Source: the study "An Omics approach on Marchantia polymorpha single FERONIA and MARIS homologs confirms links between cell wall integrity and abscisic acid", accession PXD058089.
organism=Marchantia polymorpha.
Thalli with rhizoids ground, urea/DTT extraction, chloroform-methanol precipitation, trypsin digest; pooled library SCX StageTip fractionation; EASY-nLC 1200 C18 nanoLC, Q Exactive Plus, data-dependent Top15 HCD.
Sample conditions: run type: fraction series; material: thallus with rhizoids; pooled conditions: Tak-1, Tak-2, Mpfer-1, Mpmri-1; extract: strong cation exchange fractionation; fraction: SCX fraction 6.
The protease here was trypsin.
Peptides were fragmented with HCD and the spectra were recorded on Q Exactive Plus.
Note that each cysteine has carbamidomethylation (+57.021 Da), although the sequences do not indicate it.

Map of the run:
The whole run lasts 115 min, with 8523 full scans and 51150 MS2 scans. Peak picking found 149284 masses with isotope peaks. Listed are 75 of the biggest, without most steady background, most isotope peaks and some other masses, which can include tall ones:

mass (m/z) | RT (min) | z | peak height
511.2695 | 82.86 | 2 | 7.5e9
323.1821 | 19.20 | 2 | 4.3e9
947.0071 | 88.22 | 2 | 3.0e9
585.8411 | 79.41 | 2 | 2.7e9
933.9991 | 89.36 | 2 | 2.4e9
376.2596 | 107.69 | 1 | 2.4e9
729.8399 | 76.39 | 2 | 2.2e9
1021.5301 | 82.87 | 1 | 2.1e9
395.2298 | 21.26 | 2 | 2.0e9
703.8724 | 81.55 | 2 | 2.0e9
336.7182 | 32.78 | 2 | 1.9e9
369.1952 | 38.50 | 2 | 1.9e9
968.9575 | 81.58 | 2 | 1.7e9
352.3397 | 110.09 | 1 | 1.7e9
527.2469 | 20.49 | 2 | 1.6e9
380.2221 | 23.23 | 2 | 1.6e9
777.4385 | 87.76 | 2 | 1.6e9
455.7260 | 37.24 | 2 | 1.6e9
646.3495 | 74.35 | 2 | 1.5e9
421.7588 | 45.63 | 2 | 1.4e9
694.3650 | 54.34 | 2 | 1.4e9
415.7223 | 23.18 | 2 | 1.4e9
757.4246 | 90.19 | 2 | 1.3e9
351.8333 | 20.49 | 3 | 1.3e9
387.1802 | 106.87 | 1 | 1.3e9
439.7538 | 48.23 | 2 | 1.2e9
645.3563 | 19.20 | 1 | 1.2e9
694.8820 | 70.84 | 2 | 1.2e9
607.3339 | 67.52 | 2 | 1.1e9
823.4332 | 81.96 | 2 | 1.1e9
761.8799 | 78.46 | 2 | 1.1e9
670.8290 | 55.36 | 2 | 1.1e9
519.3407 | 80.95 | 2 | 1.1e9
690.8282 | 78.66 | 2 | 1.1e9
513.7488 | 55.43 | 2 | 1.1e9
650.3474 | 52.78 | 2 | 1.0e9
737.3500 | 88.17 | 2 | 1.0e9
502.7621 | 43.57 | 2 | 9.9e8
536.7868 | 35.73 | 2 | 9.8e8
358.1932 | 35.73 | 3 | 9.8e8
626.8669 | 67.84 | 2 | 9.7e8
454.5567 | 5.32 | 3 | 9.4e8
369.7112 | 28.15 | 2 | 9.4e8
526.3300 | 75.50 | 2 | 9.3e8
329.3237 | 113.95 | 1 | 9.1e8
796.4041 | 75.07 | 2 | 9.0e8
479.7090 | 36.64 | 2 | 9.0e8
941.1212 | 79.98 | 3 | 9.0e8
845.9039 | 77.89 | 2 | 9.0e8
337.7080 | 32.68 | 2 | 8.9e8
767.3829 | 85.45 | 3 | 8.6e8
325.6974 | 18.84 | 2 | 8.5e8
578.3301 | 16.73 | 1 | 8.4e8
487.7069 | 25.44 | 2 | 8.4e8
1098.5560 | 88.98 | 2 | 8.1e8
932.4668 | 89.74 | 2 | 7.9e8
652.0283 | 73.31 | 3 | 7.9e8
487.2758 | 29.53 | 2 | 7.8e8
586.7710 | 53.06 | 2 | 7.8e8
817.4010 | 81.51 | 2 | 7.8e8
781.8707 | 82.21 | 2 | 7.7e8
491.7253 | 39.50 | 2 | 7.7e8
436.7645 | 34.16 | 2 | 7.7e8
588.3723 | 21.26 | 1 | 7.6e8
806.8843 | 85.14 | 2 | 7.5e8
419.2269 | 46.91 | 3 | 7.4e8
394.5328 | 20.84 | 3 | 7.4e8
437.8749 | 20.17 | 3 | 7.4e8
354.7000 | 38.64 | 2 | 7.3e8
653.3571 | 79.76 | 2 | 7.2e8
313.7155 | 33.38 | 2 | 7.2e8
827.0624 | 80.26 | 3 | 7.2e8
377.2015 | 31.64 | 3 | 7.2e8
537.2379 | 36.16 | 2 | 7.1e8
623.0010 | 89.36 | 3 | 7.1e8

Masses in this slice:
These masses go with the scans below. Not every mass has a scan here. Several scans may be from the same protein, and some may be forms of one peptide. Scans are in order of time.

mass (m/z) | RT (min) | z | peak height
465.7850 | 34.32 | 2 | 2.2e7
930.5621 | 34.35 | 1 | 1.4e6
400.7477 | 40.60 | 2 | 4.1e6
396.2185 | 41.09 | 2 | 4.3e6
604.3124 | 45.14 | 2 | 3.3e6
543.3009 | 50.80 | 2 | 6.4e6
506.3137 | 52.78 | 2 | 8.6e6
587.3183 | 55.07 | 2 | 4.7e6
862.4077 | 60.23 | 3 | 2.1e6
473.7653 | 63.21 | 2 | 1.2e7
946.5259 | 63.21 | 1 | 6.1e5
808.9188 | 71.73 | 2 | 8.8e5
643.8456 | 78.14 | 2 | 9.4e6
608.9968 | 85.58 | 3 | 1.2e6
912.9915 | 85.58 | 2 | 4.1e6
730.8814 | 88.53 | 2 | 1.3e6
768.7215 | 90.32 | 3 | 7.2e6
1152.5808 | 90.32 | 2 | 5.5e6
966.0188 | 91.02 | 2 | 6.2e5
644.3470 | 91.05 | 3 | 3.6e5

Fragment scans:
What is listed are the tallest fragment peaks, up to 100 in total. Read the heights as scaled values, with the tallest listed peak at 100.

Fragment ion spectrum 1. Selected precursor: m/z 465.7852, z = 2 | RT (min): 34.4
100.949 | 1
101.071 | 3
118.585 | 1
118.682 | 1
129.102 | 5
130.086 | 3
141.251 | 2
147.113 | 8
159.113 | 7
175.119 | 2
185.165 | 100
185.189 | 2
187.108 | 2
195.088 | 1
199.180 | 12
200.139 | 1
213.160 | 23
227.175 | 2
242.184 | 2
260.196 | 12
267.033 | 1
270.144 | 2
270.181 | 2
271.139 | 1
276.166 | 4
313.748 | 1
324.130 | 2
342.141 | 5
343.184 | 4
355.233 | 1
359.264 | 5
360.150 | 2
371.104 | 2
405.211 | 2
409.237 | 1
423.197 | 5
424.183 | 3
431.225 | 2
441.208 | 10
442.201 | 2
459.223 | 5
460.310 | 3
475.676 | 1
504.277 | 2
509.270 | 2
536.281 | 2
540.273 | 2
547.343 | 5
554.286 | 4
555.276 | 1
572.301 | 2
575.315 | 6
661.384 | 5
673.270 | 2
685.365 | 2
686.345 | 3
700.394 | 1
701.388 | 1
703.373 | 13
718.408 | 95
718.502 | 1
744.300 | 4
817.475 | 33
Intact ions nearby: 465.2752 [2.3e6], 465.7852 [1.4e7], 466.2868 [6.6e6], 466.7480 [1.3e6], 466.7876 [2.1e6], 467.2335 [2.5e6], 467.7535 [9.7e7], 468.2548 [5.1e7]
Top hit: IVGNSTVLK [99%]
Ion assignments: 129.102: y1-18 | 130.086: y1-17 | 147.113: y1 | 185.165: a2 | 213.160: b2 | 242.184: a3 | 260.196: y2 | 270.181: b3 | 271.139: VGN internal | 359.264: y3 | 360.150: GNST internal | 409.237: y8^2 | 460.310: y4 | 547.343: y5 | 554.286: b6-18 | 555.276: b6-17 | 572.301: b6 | 661.384: y6 | 700.394: y7-18 | 701.388: y7-17 | 718.408: y7 | 817.475: y8

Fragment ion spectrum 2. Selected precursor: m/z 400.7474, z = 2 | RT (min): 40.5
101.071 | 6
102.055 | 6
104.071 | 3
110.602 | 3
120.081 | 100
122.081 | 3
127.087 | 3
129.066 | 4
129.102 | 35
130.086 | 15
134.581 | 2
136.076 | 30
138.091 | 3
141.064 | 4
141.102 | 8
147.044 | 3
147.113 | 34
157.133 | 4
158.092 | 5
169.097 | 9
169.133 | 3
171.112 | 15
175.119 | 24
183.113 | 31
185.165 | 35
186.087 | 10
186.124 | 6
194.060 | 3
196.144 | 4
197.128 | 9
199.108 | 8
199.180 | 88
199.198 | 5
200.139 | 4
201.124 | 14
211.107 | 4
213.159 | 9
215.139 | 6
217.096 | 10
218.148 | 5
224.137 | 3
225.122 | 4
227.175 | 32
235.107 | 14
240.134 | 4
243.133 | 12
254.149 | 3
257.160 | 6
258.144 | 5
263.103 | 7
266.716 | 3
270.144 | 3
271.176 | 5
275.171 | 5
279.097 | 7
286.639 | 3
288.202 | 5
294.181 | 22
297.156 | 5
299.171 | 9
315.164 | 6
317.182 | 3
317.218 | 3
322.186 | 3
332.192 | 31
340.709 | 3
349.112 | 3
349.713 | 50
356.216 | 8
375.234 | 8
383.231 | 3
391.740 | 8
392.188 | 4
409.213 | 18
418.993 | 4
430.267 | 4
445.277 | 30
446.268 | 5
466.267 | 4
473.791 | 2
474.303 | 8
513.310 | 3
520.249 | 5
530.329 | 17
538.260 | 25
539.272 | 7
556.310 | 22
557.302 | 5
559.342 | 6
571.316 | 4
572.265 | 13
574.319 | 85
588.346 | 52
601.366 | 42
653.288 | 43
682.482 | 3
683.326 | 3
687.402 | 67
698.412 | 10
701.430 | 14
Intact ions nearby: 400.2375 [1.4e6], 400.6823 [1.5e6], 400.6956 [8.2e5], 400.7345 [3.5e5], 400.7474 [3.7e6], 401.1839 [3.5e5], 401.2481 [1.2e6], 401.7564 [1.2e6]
Top hit: ILELGQK [99%]
Ion assignments: 101.071: immonium Q | 102.055: immonium E | 129.102: y1-18 | 130.086: y1-17 | 147.113: y1 | 199.180: a2 | 227.175: b2 | 257.160: y2-18 | 258.144: y2-17 | 275.171: y2 | 299.171: LGQ internal | 315.164: y3-17 | 332.192: y3 | 356.216: b3 | 391.740: precursor-18^2 | 445.277: y4 | 556.310: y5-18 | 574.319: y5 | 687.402: y6

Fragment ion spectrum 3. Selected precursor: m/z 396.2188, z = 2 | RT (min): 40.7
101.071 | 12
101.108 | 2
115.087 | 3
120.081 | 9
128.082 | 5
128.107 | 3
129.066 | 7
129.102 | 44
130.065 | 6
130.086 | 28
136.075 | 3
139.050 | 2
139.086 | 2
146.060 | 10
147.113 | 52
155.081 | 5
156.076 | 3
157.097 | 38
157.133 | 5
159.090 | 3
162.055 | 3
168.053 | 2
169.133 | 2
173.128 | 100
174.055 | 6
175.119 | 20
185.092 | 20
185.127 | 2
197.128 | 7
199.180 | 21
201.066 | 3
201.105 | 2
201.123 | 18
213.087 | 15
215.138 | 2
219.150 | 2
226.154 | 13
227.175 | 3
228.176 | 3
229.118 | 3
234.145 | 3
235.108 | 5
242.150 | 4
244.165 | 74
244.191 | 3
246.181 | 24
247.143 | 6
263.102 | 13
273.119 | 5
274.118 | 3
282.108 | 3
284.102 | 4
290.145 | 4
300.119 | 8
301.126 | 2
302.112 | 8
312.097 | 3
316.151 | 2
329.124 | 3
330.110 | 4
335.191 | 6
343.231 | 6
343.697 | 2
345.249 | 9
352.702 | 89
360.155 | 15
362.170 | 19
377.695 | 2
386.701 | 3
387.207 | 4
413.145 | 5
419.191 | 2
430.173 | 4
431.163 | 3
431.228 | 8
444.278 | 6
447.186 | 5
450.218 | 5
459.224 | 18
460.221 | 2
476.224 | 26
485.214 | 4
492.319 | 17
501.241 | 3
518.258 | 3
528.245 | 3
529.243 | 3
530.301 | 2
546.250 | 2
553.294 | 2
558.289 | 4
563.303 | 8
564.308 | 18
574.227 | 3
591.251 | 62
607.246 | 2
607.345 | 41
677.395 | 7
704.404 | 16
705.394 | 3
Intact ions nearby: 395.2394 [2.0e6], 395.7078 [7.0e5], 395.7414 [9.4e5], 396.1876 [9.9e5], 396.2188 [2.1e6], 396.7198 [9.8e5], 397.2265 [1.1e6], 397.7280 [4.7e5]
Top hit: SPDFVVK [99%]
Ion assignments: 101.108: immonium K | 120.081: immonium F | 129.102: y1-18 | 130.086: y1-17 | 147.113: y1 | 157.097: a2 | 185.092: b2 | 246.181: y2 | 282.108: b3-18 | 300.119: b3 | 343.697: y6-18^2 | 345.249: y3 | 352.702: y6^2 | 360.155: PDF internal | 362.170: DFV internal | 419.191: a4 | 447.186: b4 | 459.224: PDFV internal | 492.319: y4 | 518.258: a5 | 528.245: b5-18 | 546.250: b5 | 558.289: PDFVV internal | 607.345: y5 | 704.404: y6

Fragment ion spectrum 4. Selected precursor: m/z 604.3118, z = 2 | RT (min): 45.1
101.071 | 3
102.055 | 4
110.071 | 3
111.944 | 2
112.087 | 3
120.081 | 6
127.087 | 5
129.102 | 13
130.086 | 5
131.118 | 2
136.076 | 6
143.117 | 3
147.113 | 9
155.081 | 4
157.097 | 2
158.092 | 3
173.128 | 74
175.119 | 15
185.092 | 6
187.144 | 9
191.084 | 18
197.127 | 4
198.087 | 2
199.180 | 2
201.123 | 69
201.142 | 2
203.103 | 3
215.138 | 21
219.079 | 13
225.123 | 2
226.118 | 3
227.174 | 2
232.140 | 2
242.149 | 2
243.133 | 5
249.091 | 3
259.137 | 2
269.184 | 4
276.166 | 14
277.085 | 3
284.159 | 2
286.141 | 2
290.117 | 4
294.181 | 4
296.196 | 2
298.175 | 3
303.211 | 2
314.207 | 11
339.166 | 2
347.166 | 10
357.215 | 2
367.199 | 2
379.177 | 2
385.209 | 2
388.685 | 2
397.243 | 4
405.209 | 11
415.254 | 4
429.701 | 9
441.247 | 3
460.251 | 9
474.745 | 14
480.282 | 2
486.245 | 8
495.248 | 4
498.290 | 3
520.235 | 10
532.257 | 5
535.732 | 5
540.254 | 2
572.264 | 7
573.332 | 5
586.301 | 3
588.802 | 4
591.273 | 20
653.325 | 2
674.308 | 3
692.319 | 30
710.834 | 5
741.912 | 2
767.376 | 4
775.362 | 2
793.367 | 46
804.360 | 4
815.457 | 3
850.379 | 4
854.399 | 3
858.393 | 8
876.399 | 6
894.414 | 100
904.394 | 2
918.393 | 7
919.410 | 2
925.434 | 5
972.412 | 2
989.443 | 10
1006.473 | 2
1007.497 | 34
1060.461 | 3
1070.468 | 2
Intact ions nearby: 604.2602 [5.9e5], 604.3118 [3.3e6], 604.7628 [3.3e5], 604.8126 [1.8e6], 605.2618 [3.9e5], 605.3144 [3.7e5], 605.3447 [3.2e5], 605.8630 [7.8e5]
Top hit: SLITTTADETR [99%]
Ion assignments: 102.055: immonium E | 112.087: immonium R-17 | 158.092: y1-17 | 173.128: a2 | 175.119: y1 | 185.092: TT-18 internal | 187.144: IT-28 internal | 197.127: IT-18 internal | 199.180: LI-28 internal | 201.123: b2 | 203.103: TT internal | 215.138: IT internal | 227.174: LI internal | 259.137: y2-17 | 276.166: y2 | 296.196: b3-18 | 314.207: b3 | 397.243: b4-18 | 405.209: y3 | 415.254: b4 | 495.248: y9-18^2 | 498.290: b5-18 | 520.235: y4 | 591.273: y5 | 674.308: y6-18 | 692.319: y6 | 775.362: y7-18 | 793.367: y7 | 876.399: y8-18 | 894.414: y8 | 1007.497: y9

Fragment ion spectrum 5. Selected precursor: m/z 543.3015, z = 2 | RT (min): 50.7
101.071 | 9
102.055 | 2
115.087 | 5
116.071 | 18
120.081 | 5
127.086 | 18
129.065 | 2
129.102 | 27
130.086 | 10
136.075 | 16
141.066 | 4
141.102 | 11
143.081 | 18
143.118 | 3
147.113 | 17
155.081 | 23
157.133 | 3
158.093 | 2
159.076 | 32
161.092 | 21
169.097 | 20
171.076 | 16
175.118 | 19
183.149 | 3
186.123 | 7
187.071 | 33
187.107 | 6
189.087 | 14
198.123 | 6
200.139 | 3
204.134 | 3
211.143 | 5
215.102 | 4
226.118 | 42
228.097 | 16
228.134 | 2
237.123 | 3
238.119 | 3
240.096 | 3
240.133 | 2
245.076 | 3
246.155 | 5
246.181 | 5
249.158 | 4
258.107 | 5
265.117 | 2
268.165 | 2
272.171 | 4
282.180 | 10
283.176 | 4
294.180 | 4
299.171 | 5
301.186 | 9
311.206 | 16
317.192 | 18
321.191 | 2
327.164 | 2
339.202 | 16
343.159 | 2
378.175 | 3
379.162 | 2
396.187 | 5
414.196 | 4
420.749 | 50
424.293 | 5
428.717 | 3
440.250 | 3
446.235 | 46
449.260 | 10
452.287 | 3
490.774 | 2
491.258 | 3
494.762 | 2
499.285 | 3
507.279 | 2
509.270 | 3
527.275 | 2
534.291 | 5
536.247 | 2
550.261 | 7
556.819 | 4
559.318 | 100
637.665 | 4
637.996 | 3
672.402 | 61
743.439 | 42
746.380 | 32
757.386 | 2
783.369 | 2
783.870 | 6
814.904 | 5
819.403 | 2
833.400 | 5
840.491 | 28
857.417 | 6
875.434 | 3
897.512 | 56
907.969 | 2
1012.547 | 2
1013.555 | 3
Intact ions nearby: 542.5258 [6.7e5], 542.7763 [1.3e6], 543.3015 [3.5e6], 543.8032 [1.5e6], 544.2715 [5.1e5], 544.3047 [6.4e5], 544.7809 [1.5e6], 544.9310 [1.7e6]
Top hit: STGPALIEAAR [99%]
Ion assignments: 102.055: immonium E | 115.087: AA-28 internal | 127.086: GP-28 internal | 141.066: TG-18 internal | 141.102: PA-28 internal | 143.081: AA internal | 155.081: GP internal | 158.093: y1-17 | 159.076: TG internal | 161.092: a2 | 169.097: PA internal | 171.076: b2-18 | 175.118: y1 | 189.087: b2 | 226.118: GPA internal | 228.097: b3-18 | 246.155: y2 | 282.180: PAL internal | 317.192: y3 | 327.164: TGPA internal | 339.202: GPAL internal | 343.159: b4 | 396.187: b5-18 | 414.196: b5 | 420.749: y8^2 | 440.250: y9-18^2 | 446.235: y4 | 449.260: y9^2 | 490.774: y10-18^2 | 499.285: a6 | 509.270: b6-18 | 527.275: b6 | 534.291: precursor-18^2 | 559.318: y5 | 672.402: y6 | 743.439: y7 | 840.491: y8 | 897.512: y9

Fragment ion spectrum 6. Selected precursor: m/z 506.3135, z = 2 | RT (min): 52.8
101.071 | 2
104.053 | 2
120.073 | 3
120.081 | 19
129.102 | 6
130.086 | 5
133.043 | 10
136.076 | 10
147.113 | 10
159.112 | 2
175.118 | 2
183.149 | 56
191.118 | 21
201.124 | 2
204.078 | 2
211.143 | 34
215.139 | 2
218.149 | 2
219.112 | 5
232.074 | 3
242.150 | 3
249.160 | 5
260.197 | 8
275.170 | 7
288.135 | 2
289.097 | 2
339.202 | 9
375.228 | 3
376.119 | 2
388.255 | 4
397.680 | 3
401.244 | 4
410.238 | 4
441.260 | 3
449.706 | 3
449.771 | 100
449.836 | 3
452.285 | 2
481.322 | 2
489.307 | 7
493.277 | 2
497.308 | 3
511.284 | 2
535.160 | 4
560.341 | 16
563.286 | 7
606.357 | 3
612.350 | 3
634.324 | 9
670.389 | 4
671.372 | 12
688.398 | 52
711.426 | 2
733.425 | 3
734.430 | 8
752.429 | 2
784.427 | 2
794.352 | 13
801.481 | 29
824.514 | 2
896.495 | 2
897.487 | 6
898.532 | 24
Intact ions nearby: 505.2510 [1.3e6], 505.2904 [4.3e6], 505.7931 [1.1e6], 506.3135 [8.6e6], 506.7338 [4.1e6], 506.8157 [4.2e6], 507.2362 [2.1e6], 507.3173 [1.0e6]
Top hit: IPIQATIGAK [99%]
Ion assignments: 101.071: immonium Q | 129.102: y1-18 | 130.086: y1-17 | 147.113: y1 | 183.149: a2 | 201.124: y2-17 | 211.143: b2 | 215.139: TI internal | 218.149: y2 | 242.150: IQ internal | 275.170: y3 | 339.202: PIQ internal | 388.255: y4 | 401.244: y8^2 | 410.238: PIQA internal | 441.260: y9-17^2 | 449.771: y9^2 | 452.285: b4 | 489.307: y5 | 497.308: precursor-18^2 | 511.284: PIQAT internal | 560.341: y6 | 606.357: b6-18 | 670.389: y7-18 | 671.372: y7-17 | 688.398: y7 | 801.481: y8 | 898.532: y9

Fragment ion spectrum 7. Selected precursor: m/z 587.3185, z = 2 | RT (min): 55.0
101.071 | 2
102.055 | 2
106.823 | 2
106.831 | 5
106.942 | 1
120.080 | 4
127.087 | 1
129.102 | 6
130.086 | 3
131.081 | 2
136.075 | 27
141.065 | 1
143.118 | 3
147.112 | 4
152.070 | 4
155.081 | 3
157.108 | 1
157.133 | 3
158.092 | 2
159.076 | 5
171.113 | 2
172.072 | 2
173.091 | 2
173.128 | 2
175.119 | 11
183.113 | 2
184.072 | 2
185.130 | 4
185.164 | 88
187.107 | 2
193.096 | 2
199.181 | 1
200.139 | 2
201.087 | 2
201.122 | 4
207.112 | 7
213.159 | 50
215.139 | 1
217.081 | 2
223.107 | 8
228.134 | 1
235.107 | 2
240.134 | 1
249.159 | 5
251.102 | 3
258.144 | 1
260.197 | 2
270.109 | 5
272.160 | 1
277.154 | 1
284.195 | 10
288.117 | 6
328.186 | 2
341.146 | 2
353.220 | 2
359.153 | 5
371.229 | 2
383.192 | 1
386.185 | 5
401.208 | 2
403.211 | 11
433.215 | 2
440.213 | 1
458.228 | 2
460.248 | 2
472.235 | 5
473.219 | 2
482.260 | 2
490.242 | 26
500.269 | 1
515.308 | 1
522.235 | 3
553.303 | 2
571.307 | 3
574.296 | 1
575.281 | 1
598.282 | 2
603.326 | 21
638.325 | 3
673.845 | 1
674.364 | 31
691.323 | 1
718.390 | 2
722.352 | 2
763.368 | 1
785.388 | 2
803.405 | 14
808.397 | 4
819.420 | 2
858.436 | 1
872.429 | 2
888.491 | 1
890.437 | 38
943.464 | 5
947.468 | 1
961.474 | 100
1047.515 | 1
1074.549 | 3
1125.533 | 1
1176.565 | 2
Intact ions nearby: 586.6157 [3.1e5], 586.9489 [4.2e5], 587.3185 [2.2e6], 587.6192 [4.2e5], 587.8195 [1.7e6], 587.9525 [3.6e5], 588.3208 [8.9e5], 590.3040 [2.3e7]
Top hit: VIASEAISPMR [99%]
Ion assignments: 102.055: immonium E | 131.081: AS-28 internal | 141.065: AS-18 internal | 157.108: y1-18 | 158.092: y1-17 | 159.076: AS internal | 173.091: EA-28 internal | 173.128: IS-28 internal | 175.119: y1 | 183.113: IS-18 internal | 185.164: a2 | 201.087: EA internal | 201.122: IS internal | 213.159: b2 | 217.081: SE internal | 270.109: ASE-18 internal | 272.160: IAS internal | 284.195: b3 | 288.117: ASE internal | 353.220: b4-18 | 359.153: ASEA internal | 371.229: b4 | 386.185: y3-17 | 403.211: y3 | 472.235: y4-18 | 473.219: y4-17 | 482.260: b5-18 | 490.242: y4 | 500.269: b5 | 571.307: b6 | 603.326: y5 | 674.364: y6 | 785.388: y7-18 | 803.405: y7 | 872.429: y8-18 | 890.437: y8 | 943.464: y9-18 | 961.474: y9 | 1074.549: y10

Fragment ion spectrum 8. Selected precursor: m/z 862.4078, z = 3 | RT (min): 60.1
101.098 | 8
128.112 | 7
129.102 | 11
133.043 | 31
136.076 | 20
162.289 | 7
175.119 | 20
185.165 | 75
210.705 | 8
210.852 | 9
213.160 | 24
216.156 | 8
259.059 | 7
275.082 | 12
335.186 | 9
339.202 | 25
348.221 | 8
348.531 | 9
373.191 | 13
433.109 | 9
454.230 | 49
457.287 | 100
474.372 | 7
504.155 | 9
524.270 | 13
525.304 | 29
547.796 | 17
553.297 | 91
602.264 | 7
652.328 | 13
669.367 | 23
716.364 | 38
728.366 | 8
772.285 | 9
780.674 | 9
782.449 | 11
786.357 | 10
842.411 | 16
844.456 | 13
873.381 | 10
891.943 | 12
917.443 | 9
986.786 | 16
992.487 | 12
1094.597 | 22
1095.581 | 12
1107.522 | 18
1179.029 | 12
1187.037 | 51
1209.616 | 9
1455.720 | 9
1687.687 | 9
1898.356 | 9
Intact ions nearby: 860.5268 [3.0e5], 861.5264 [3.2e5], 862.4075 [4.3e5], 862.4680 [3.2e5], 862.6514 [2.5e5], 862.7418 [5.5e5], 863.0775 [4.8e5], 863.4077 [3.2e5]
Top hit: VICNDNSVVECSNPSQLPDPGKR [99%]
Ion assignments: 133.043: immonium C(cam) | 175.119: y1 | 185.165: a2 | 213.160: b2 | 275.082: CN internal | 335.186: y6^2 | 339.202: QLP internal | 373.191: b3 | 454.230: QLPD internal | 457.287: y4 | 504.155: CNDN internal | 547.796: y10^2 | 602.264: b5 | 652.328: y6-17 | 669.367: y6 | 728.366: y13^2 | 782.449: y7 | 842.411: y15^2 | 891.943: y16^2 | 992.487: y18^2 | 1094.597: y10 | 1187.037: y21^2 | 1455.720: y13

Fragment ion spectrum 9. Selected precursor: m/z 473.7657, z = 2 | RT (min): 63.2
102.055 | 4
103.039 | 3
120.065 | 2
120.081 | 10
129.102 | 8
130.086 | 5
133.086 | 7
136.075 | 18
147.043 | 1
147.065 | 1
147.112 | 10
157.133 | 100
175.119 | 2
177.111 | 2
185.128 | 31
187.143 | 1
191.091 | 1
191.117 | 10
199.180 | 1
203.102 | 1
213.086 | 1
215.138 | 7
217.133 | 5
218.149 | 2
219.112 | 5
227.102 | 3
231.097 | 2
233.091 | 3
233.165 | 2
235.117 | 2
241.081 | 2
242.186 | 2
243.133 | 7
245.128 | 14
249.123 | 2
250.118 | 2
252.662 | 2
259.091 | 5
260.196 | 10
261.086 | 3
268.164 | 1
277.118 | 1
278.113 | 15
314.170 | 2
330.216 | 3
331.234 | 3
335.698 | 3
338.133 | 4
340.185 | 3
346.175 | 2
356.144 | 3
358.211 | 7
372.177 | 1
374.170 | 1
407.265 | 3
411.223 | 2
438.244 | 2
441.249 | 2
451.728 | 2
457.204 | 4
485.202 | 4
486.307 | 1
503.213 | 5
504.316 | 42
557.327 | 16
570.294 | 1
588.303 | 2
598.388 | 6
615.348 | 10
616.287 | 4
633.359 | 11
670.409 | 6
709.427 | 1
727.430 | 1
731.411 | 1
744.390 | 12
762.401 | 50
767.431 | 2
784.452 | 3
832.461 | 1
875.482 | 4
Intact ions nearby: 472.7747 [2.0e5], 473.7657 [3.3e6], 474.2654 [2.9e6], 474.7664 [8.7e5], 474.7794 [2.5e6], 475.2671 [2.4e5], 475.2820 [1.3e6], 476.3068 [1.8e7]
Top hit: ALEEPFIK [99%]
Ion assignments: 102.055: immonium E | 120.081: immonium F | 129.102: y1-18 | 130.086: y1-17 | 147.112: y1 | 157.133: a2 | 185.128: b2 | 215.138: LE-28 internal | 217.133: PF-28 internal | 227.102: EP internal | 231.097: EE-28 internal | 241.081: EE-18 internal | 242.186: y2-18 | 243.133: LE internal | 245.128: PF internal | 252.662: y4^2 | 259.091: EE internal | 260.196: y2 | 314.170: b3 | 338.133: EEP-18 internal | 356.144: EEP internal | 358.211: PFI internal | 372.177: LEE internal | 374.170: EPF internal | 407.265: y3 | 438.244: y7^2 | 486.307: y4-18 | 503.213: EEPF internal | 504.316: y4 | 615.348: y5-18 | 633.359: y5 | 744.390: y6-18 | 762.401: y6 | 875.482: y7

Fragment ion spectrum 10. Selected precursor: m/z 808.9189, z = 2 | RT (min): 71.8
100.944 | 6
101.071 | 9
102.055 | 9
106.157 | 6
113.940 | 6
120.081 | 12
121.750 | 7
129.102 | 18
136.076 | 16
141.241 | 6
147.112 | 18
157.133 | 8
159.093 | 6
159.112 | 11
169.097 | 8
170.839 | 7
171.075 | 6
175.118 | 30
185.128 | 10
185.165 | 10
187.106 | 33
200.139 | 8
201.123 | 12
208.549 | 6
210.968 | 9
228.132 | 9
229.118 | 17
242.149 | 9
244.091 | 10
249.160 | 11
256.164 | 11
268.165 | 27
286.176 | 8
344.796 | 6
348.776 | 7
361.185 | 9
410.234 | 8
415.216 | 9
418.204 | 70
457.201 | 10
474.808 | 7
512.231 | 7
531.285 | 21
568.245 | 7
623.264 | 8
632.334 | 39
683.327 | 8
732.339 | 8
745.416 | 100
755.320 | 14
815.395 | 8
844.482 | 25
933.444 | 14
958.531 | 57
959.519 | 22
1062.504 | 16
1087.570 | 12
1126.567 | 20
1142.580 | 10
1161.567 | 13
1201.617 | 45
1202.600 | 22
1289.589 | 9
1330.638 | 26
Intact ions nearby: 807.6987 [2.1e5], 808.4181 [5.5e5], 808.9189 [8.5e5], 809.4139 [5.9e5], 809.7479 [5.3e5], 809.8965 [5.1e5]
Top hit: VSVENENVLTIGGER at M+1 [99%]
Ion assignments: 102.055: immonium E | 159.112: a2 | 169.097: b2-18 | 175.118: y1 | 187.106: b2 | 201.123: VE-28 internal | 228.132: IGG internal | 229.118: VE internal | 244.091: EN internal | 268.165: b3-18 | 286.176: b3 | 361.185: y3 | 415.216: b4 | 418.204: y4 | 457.201: NENV internal | 512.231: b5-17 | 531.285: y5 | 632.334: y6 | 745.416: y7 | 755.320: b7-17 | 844.482: y8 | 958.531: y9 | 1087.570: y10 | 1201.617: y11 | 1330.638: y12

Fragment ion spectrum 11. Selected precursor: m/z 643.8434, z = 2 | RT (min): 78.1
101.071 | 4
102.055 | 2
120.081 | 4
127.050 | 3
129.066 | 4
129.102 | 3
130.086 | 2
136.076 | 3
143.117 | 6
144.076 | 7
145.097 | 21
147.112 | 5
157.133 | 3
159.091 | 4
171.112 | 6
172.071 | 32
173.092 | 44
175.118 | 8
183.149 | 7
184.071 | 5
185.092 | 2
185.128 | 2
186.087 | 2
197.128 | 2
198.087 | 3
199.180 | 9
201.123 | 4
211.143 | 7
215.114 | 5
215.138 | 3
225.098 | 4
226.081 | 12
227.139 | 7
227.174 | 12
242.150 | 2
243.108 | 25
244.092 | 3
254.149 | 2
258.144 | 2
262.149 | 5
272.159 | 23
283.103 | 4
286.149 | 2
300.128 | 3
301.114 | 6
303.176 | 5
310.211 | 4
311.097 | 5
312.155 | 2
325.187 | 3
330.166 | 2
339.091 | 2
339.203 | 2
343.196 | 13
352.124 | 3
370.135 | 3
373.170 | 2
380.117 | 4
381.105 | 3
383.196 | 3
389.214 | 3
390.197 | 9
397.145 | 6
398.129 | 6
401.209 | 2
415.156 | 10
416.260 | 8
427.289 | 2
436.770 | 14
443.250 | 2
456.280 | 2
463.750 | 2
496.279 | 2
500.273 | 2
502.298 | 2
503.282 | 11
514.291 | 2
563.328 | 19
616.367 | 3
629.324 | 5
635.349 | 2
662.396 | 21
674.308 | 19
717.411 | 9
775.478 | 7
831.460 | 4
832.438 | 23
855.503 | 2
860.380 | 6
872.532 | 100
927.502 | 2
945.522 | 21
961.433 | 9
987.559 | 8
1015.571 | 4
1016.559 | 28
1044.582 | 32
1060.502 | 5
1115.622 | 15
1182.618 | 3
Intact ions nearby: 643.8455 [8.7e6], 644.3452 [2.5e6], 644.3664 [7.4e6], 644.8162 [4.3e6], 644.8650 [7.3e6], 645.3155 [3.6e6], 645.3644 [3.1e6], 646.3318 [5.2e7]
Top hit: NGAGDPIVFLQR [99%]
Ion assignments: 101.071: immonium Q | 120.081: immonium F | 129.066: GA internal | 144.076: a2 | 172.071: b2 | 175.118: y1 | 183.149: PI-28 internal | 186.087: GAG internal | 211.143: PI internal | 215.114: a3 | 225.098: b3-18 | 226.081: b3-17 | 242.150: LQ internal | 243.108: b3 | 244.092: AGD internal | 283.103: b4-17 | 286.149: y2-17 | 300.128: b4 | 301.114: GAGD internal | 303.176: y2 | 310.211: PIV internal | 389.214: FLQ internal | 397.145: b5-18 | 398.129: b5-17 | 415.156: b5 | 416.260: y3 | 436.770: y7^2 | 563.328: y4 | 662.396: y5 | 775.478: y6 | 855.503: y7-17 | 872.532: y7 | 987.559: y8 | 1044.582: y9 | 1115.622: y10

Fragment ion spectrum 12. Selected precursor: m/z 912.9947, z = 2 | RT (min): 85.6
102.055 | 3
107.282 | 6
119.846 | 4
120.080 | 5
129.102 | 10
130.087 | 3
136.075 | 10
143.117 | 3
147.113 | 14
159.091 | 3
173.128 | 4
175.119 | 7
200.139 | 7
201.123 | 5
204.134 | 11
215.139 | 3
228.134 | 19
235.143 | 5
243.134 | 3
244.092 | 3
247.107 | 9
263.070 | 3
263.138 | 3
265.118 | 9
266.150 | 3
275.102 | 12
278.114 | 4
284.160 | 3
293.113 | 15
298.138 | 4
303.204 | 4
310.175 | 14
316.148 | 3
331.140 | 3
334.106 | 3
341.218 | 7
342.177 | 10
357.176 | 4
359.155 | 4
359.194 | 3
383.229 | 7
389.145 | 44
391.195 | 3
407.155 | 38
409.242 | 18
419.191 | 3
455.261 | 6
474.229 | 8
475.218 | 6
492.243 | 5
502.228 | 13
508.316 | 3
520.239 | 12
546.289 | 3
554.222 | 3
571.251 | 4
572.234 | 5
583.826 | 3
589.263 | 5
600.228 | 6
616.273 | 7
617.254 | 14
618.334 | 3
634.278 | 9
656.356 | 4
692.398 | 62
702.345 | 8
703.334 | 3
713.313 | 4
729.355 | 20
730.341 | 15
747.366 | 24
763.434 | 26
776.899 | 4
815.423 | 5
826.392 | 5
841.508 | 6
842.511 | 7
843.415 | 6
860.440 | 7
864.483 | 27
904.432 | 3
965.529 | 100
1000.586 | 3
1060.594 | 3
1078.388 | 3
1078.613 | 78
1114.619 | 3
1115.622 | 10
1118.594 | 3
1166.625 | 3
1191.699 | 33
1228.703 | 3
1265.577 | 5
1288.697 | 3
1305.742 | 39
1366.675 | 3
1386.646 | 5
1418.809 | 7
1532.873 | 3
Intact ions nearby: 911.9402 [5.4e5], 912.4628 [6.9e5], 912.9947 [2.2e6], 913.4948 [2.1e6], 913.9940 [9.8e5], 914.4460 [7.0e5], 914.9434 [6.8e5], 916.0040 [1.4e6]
Top hit: EYNLNLITTAPSVVYK [99%]
Ion assignments: 102.055: a1 | 129.102: y1-18 | 130.087: y1-17 | 136.075: immonium Y | 147.113: y1 | 200.139: NL-28 internal | 215.139: IT internal | 228.134: NL internal | 235.143: VY-28 internal | 263.138: VY internal | 265.118: a2 | 266.150: PSV-18 internal | 275.102: b2-18 | 278.114: YN internal | 284.160: PSV internal | 293.113: b2 | 310.175: y2 | 341.218: LNL internal | 342.177: NLN internal | 357.176: TAPS internal | 383.229: PSVV internal | 389.145: b3-18 | 391.195: YNL internal | 407.155: b3 | 409.242: y3 | 455.261: NLNL internal | 492.243: a4 | 502.228: b4-18 | 508.316: y4 | 520.239: b4 | 546.289: PSVVY internal | 616.273: b5-18 | 617.254: b5-17 | 634.278: b5 | 692.398: y6 | 729.355: b6-18 | 730.341: b6-17 | 747.366: b6 | 763.434: y7 | 843.415: b7-17 | 860.440: b7 | 864.483: y8 | 965.529: y9 | 1060.594: y10-18 | 1078.613: y10 | 1191.699: y11 | 1305.742: y12 | 1418.809: y13 | 1532.873: y14

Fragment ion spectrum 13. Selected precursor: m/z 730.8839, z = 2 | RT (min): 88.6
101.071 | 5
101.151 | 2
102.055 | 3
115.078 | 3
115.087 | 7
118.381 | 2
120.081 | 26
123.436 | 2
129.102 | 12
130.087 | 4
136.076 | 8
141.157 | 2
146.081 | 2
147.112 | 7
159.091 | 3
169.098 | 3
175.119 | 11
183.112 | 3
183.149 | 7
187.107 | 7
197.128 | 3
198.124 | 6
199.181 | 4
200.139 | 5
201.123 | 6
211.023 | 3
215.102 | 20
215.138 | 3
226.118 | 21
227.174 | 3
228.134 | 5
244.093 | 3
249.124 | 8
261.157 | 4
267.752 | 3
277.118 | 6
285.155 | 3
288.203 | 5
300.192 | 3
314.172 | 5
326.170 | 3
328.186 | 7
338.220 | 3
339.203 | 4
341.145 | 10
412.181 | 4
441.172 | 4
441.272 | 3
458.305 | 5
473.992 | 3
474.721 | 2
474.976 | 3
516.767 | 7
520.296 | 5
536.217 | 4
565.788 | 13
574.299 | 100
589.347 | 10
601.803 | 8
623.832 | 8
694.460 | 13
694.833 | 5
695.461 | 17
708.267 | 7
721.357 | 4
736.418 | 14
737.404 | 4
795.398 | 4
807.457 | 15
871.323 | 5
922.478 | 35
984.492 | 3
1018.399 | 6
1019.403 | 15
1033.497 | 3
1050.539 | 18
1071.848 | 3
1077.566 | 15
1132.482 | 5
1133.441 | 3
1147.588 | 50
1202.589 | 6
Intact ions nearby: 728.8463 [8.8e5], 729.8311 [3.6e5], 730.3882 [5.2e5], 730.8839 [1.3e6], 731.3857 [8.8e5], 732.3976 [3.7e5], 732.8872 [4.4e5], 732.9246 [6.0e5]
Top hit: VDVPQDAFMAVLR [99%]
Ion assignments: 101.071: immonium Q | 120.081: immonium F | 175.119: y1 | 187.107: a2 | 197.128: VP internal | 198.124: PQ-28 internal | 215.102: b2 | 226.118: PQ internal | 244.093: QD internal | 288.203: y2 | 314.172: b3 | 341.145: PQD internal | 412.181: PQDA internal | 458.305: y4 | 516.767: y9-18^2 | 565.788: y10-17^2 | 574.299: y10^2 | 589.347: y5 | 623.832: y11^2 | 736.418: y6 | 807.457: y7 | 922.478: y8 | 1050.539: y9 | 1147.588: y10

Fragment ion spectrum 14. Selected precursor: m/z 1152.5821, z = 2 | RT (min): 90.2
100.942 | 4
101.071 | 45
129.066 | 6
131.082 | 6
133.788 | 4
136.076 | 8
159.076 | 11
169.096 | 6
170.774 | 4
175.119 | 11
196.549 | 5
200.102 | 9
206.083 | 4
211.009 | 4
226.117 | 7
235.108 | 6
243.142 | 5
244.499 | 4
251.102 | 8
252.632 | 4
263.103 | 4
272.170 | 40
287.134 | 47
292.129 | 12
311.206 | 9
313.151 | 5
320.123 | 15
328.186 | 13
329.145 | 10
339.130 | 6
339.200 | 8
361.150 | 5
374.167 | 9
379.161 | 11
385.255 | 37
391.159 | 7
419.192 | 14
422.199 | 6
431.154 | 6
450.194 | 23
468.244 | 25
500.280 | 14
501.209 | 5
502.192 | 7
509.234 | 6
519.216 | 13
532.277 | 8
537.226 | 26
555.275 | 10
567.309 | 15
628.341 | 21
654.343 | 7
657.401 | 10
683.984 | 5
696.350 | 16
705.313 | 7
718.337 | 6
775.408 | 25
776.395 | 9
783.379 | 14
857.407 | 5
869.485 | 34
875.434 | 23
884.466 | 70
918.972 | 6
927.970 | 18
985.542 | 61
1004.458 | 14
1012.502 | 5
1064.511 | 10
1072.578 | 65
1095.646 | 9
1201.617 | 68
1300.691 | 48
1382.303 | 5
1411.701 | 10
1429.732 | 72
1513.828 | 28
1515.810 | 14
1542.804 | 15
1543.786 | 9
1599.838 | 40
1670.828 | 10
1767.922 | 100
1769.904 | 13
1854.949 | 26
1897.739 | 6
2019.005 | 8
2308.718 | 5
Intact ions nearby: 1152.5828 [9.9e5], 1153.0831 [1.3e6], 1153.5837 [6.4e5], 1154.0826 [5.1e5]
Top hit: SAQYSPAGLEVESPIFQDLPR [99%]
Ion assignments: 101.071: immonium Q | 129.066: AG internal | 131.082: a2 | 136.076: immonium Y | 159.076: b2 | 169.096: PA internal | 175.119: y1 | 200.102: AQ internal | 226.117: PAG internal | 251.102: YS internal | 272.170: y2 | 287.134: b3 | 292.129: QY internal | 313.151: SPAG internal | 339.200: PAGL internal | 361.150: QYS-18 internal | 379.161: QYS internal | 385.255: y3 | 391.159: FQD internal | 419.192: YSPA internal | 422.199: a4 | 450.194: b4 | 468.244: PAGLE internal | 500.280: y4 | 509.234: a5 | 519.216: b5-18 | 537.226: b5 | 567.309: PAGLEV internal | 628.341: y5 | 705.313: b7 | 775.408: y6 | 857.407: b9-18 | 875.434: b9 | 884.466: y16^2 | 918.972: y17-18^2 | 927.970: y17^2 | 985.542: y8 | 1004.458: b10 | 1072.578: y9 | 1201.617: y10 | 1300.691: y11 | 1411.701: y12-18 | 1429.732: y12 | 1542.804: y13 | 1599.838: y14 | 1767.922: y16 | 1854.949: y17

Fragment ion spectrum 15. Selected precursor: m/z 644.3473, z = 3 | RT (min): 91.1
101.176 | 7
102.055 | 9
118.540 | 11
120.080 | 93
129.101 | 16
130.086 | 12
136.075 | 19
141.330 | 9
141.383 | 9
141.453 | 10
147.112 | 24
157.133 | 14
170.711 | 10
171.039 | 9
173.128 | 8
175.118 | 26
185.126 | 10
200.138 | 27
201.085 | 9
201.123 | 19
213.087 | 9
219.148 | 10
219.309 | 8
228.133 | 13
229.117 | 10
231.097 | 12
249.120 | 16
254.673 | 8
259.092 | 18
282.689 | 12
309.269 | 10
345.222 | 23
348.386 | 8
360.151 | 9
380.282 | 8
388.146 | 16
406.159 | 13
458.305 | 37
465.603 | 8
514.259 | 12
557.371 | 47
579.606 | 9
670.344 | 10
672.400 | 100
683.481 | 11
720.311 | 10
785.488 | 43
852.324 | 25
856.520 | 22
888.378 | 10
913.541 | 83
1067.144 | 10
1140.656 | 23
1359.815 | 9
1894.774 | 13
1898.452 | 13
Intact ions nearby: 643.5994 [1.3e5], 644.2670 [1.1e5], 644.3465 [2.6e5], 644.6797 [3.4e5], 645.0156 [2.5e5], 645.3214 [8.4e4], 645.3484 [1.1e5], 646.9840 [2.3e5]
Top hit: EEFVNTANLGAIDVLAVR [99%]
Ion assignments: 102.055: a1 | 120.080: immonium F | 157.133: AI-28 internal | 175.118: y1 | 185.126: AI internal | 200.138: NL-28 internal | 201.123: ID-28 internal | 228.133: NL internal | 229.117: ID internal | 231.097: a2 | 259.092: b2 | 345.222: y3 | 388.146: b3-18 | 406.159: b3 | 458.305: y4 | 557.371: y5 | 672.400: y6 | 720.311: b6 | 785.488: y7 | 856.520: y8 | 888.378: b8-17 | 913.541: y9 | 1140.656: y11

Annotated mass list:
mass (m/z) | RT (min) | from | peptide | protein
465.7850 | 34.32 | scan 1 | IVGNSTVLK | 5'-3' exonuclease domain-containing protein (A0A176WC09)
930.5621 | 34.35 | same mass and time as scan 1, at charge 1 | IVGNSTVLK | 5'-3' exonuclease domain-containing protein (A0A176WC09)
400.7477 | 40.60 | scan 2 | ILELGQK | Phosphoacetylglucosamine mutase (A0A176WDF6)
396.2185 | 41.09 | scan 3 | SPDFVVK | Tubby C-terminal domain-containing protein (A0A176VPG2)
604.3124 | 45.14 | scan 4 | SLITTTADETR | Phosphoacetylglucosamine mutase (A0A176WDF6)
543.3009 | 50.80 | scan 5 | STGPALIEAAR | Phosphoacetylglucosamine mutase (A0A176WDF6)
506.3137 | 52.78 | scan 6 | IPIQATIGAK | Translation factor GUF1 homolog, chloroplastic (A0AAF6C177)
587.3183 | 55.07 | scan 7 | VIASEAISPMR | Translation factor GUF1 homolog, chloroplastic (A0AAF6C177)
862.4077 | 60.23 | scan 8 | VICNDNSVVECSNPSQLPDPGKR | Translation factor GUF1 homolog, chloroplastic (A0AAF6C177)
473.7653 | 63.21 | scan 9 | ALEEPFIK | Translation factor GUF1 homolog, chloroplastic (A0AAF6C177)
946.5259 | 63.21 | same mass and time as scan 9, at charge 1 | ALEEPFIK | Translation factor GUF1 homolog, chloroplastic (A0AAF6C177)
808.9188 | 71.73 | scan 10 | VSVENENVLTIGGER at M+1 | SHSP domain-containing protein (A0A176VR50)
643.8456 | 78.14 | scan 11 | NGAGDPIVFLQR | Tubby C-terminal domain-containing protein (A0A176VPG2)
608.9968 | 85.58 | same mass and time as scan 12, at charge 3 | EYNLNLITTAPSVVYK | Translation factor GUF1 homolog, chloroplastic (A0AAF6C177)
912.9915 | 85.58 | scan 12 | EYNLNLITTAPSVVYK | Translation factor GUF1 homolog, chloroplastic (A0AAF6C177)
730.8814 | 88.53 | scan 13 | VDVPQDAFMAVLR | Translation factor GUF1 homolog, chloroplastic (A0AAF6C177)
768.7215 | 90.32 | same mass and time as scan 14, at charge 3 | SAQYSPAGLEVESPIFQDLPR | 5'-3' exonuclease domain-containing protein (A0A176WC09)
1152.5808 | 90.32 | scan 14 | SAQYSPAGLEVESPIFQDLPR | 5'-3' exonuclease domain-containing protein (A0A176WC09)
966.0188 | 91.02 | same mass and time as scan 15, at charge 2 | EEFVNTANLGAIDVLAVR | 5'-3' exonuclease domain-containing protein (A0A176WC09)
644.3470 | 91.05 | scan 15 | EEFVNTANLGAIDVLAVR | 5'-3' exonuclease domain-containing protein (A0A176WC09)

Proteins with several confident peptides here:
- Scans 1, 14 and 15: 3 peptides of 5'-3' exonuclease domain-containing protein (AXG93_773s1620, A0A176WC09). These scans cover residues 654-674, 849-857 and 860-877 of its 1081 residues.
- Scans 2, 4 and 5: 3 peptides of Phosphoacetylglucosamine mutase (AXG93_3016s1350, A0A176WDF6). These scans cover residues 238-248, 326-332 and 594-604 of its 671 residues.
- Scans 3 and 11: 2 peptides of Tubby C-terminal domain-containing protein (AXG93_3271s1140, A0A176VPG2). These scans cover residues 75-86 and 136-142 of its 220 residues.
- Scans 6, 7, 8, 9, 12 and 13: 6 peptides of Translation factor GUF1 homolog, chloroplastic (Mp_7g18810, A0AAF6C177). These scans cover residues 483-521, 523-530, 652-672 and 707-719 of its 725 residues.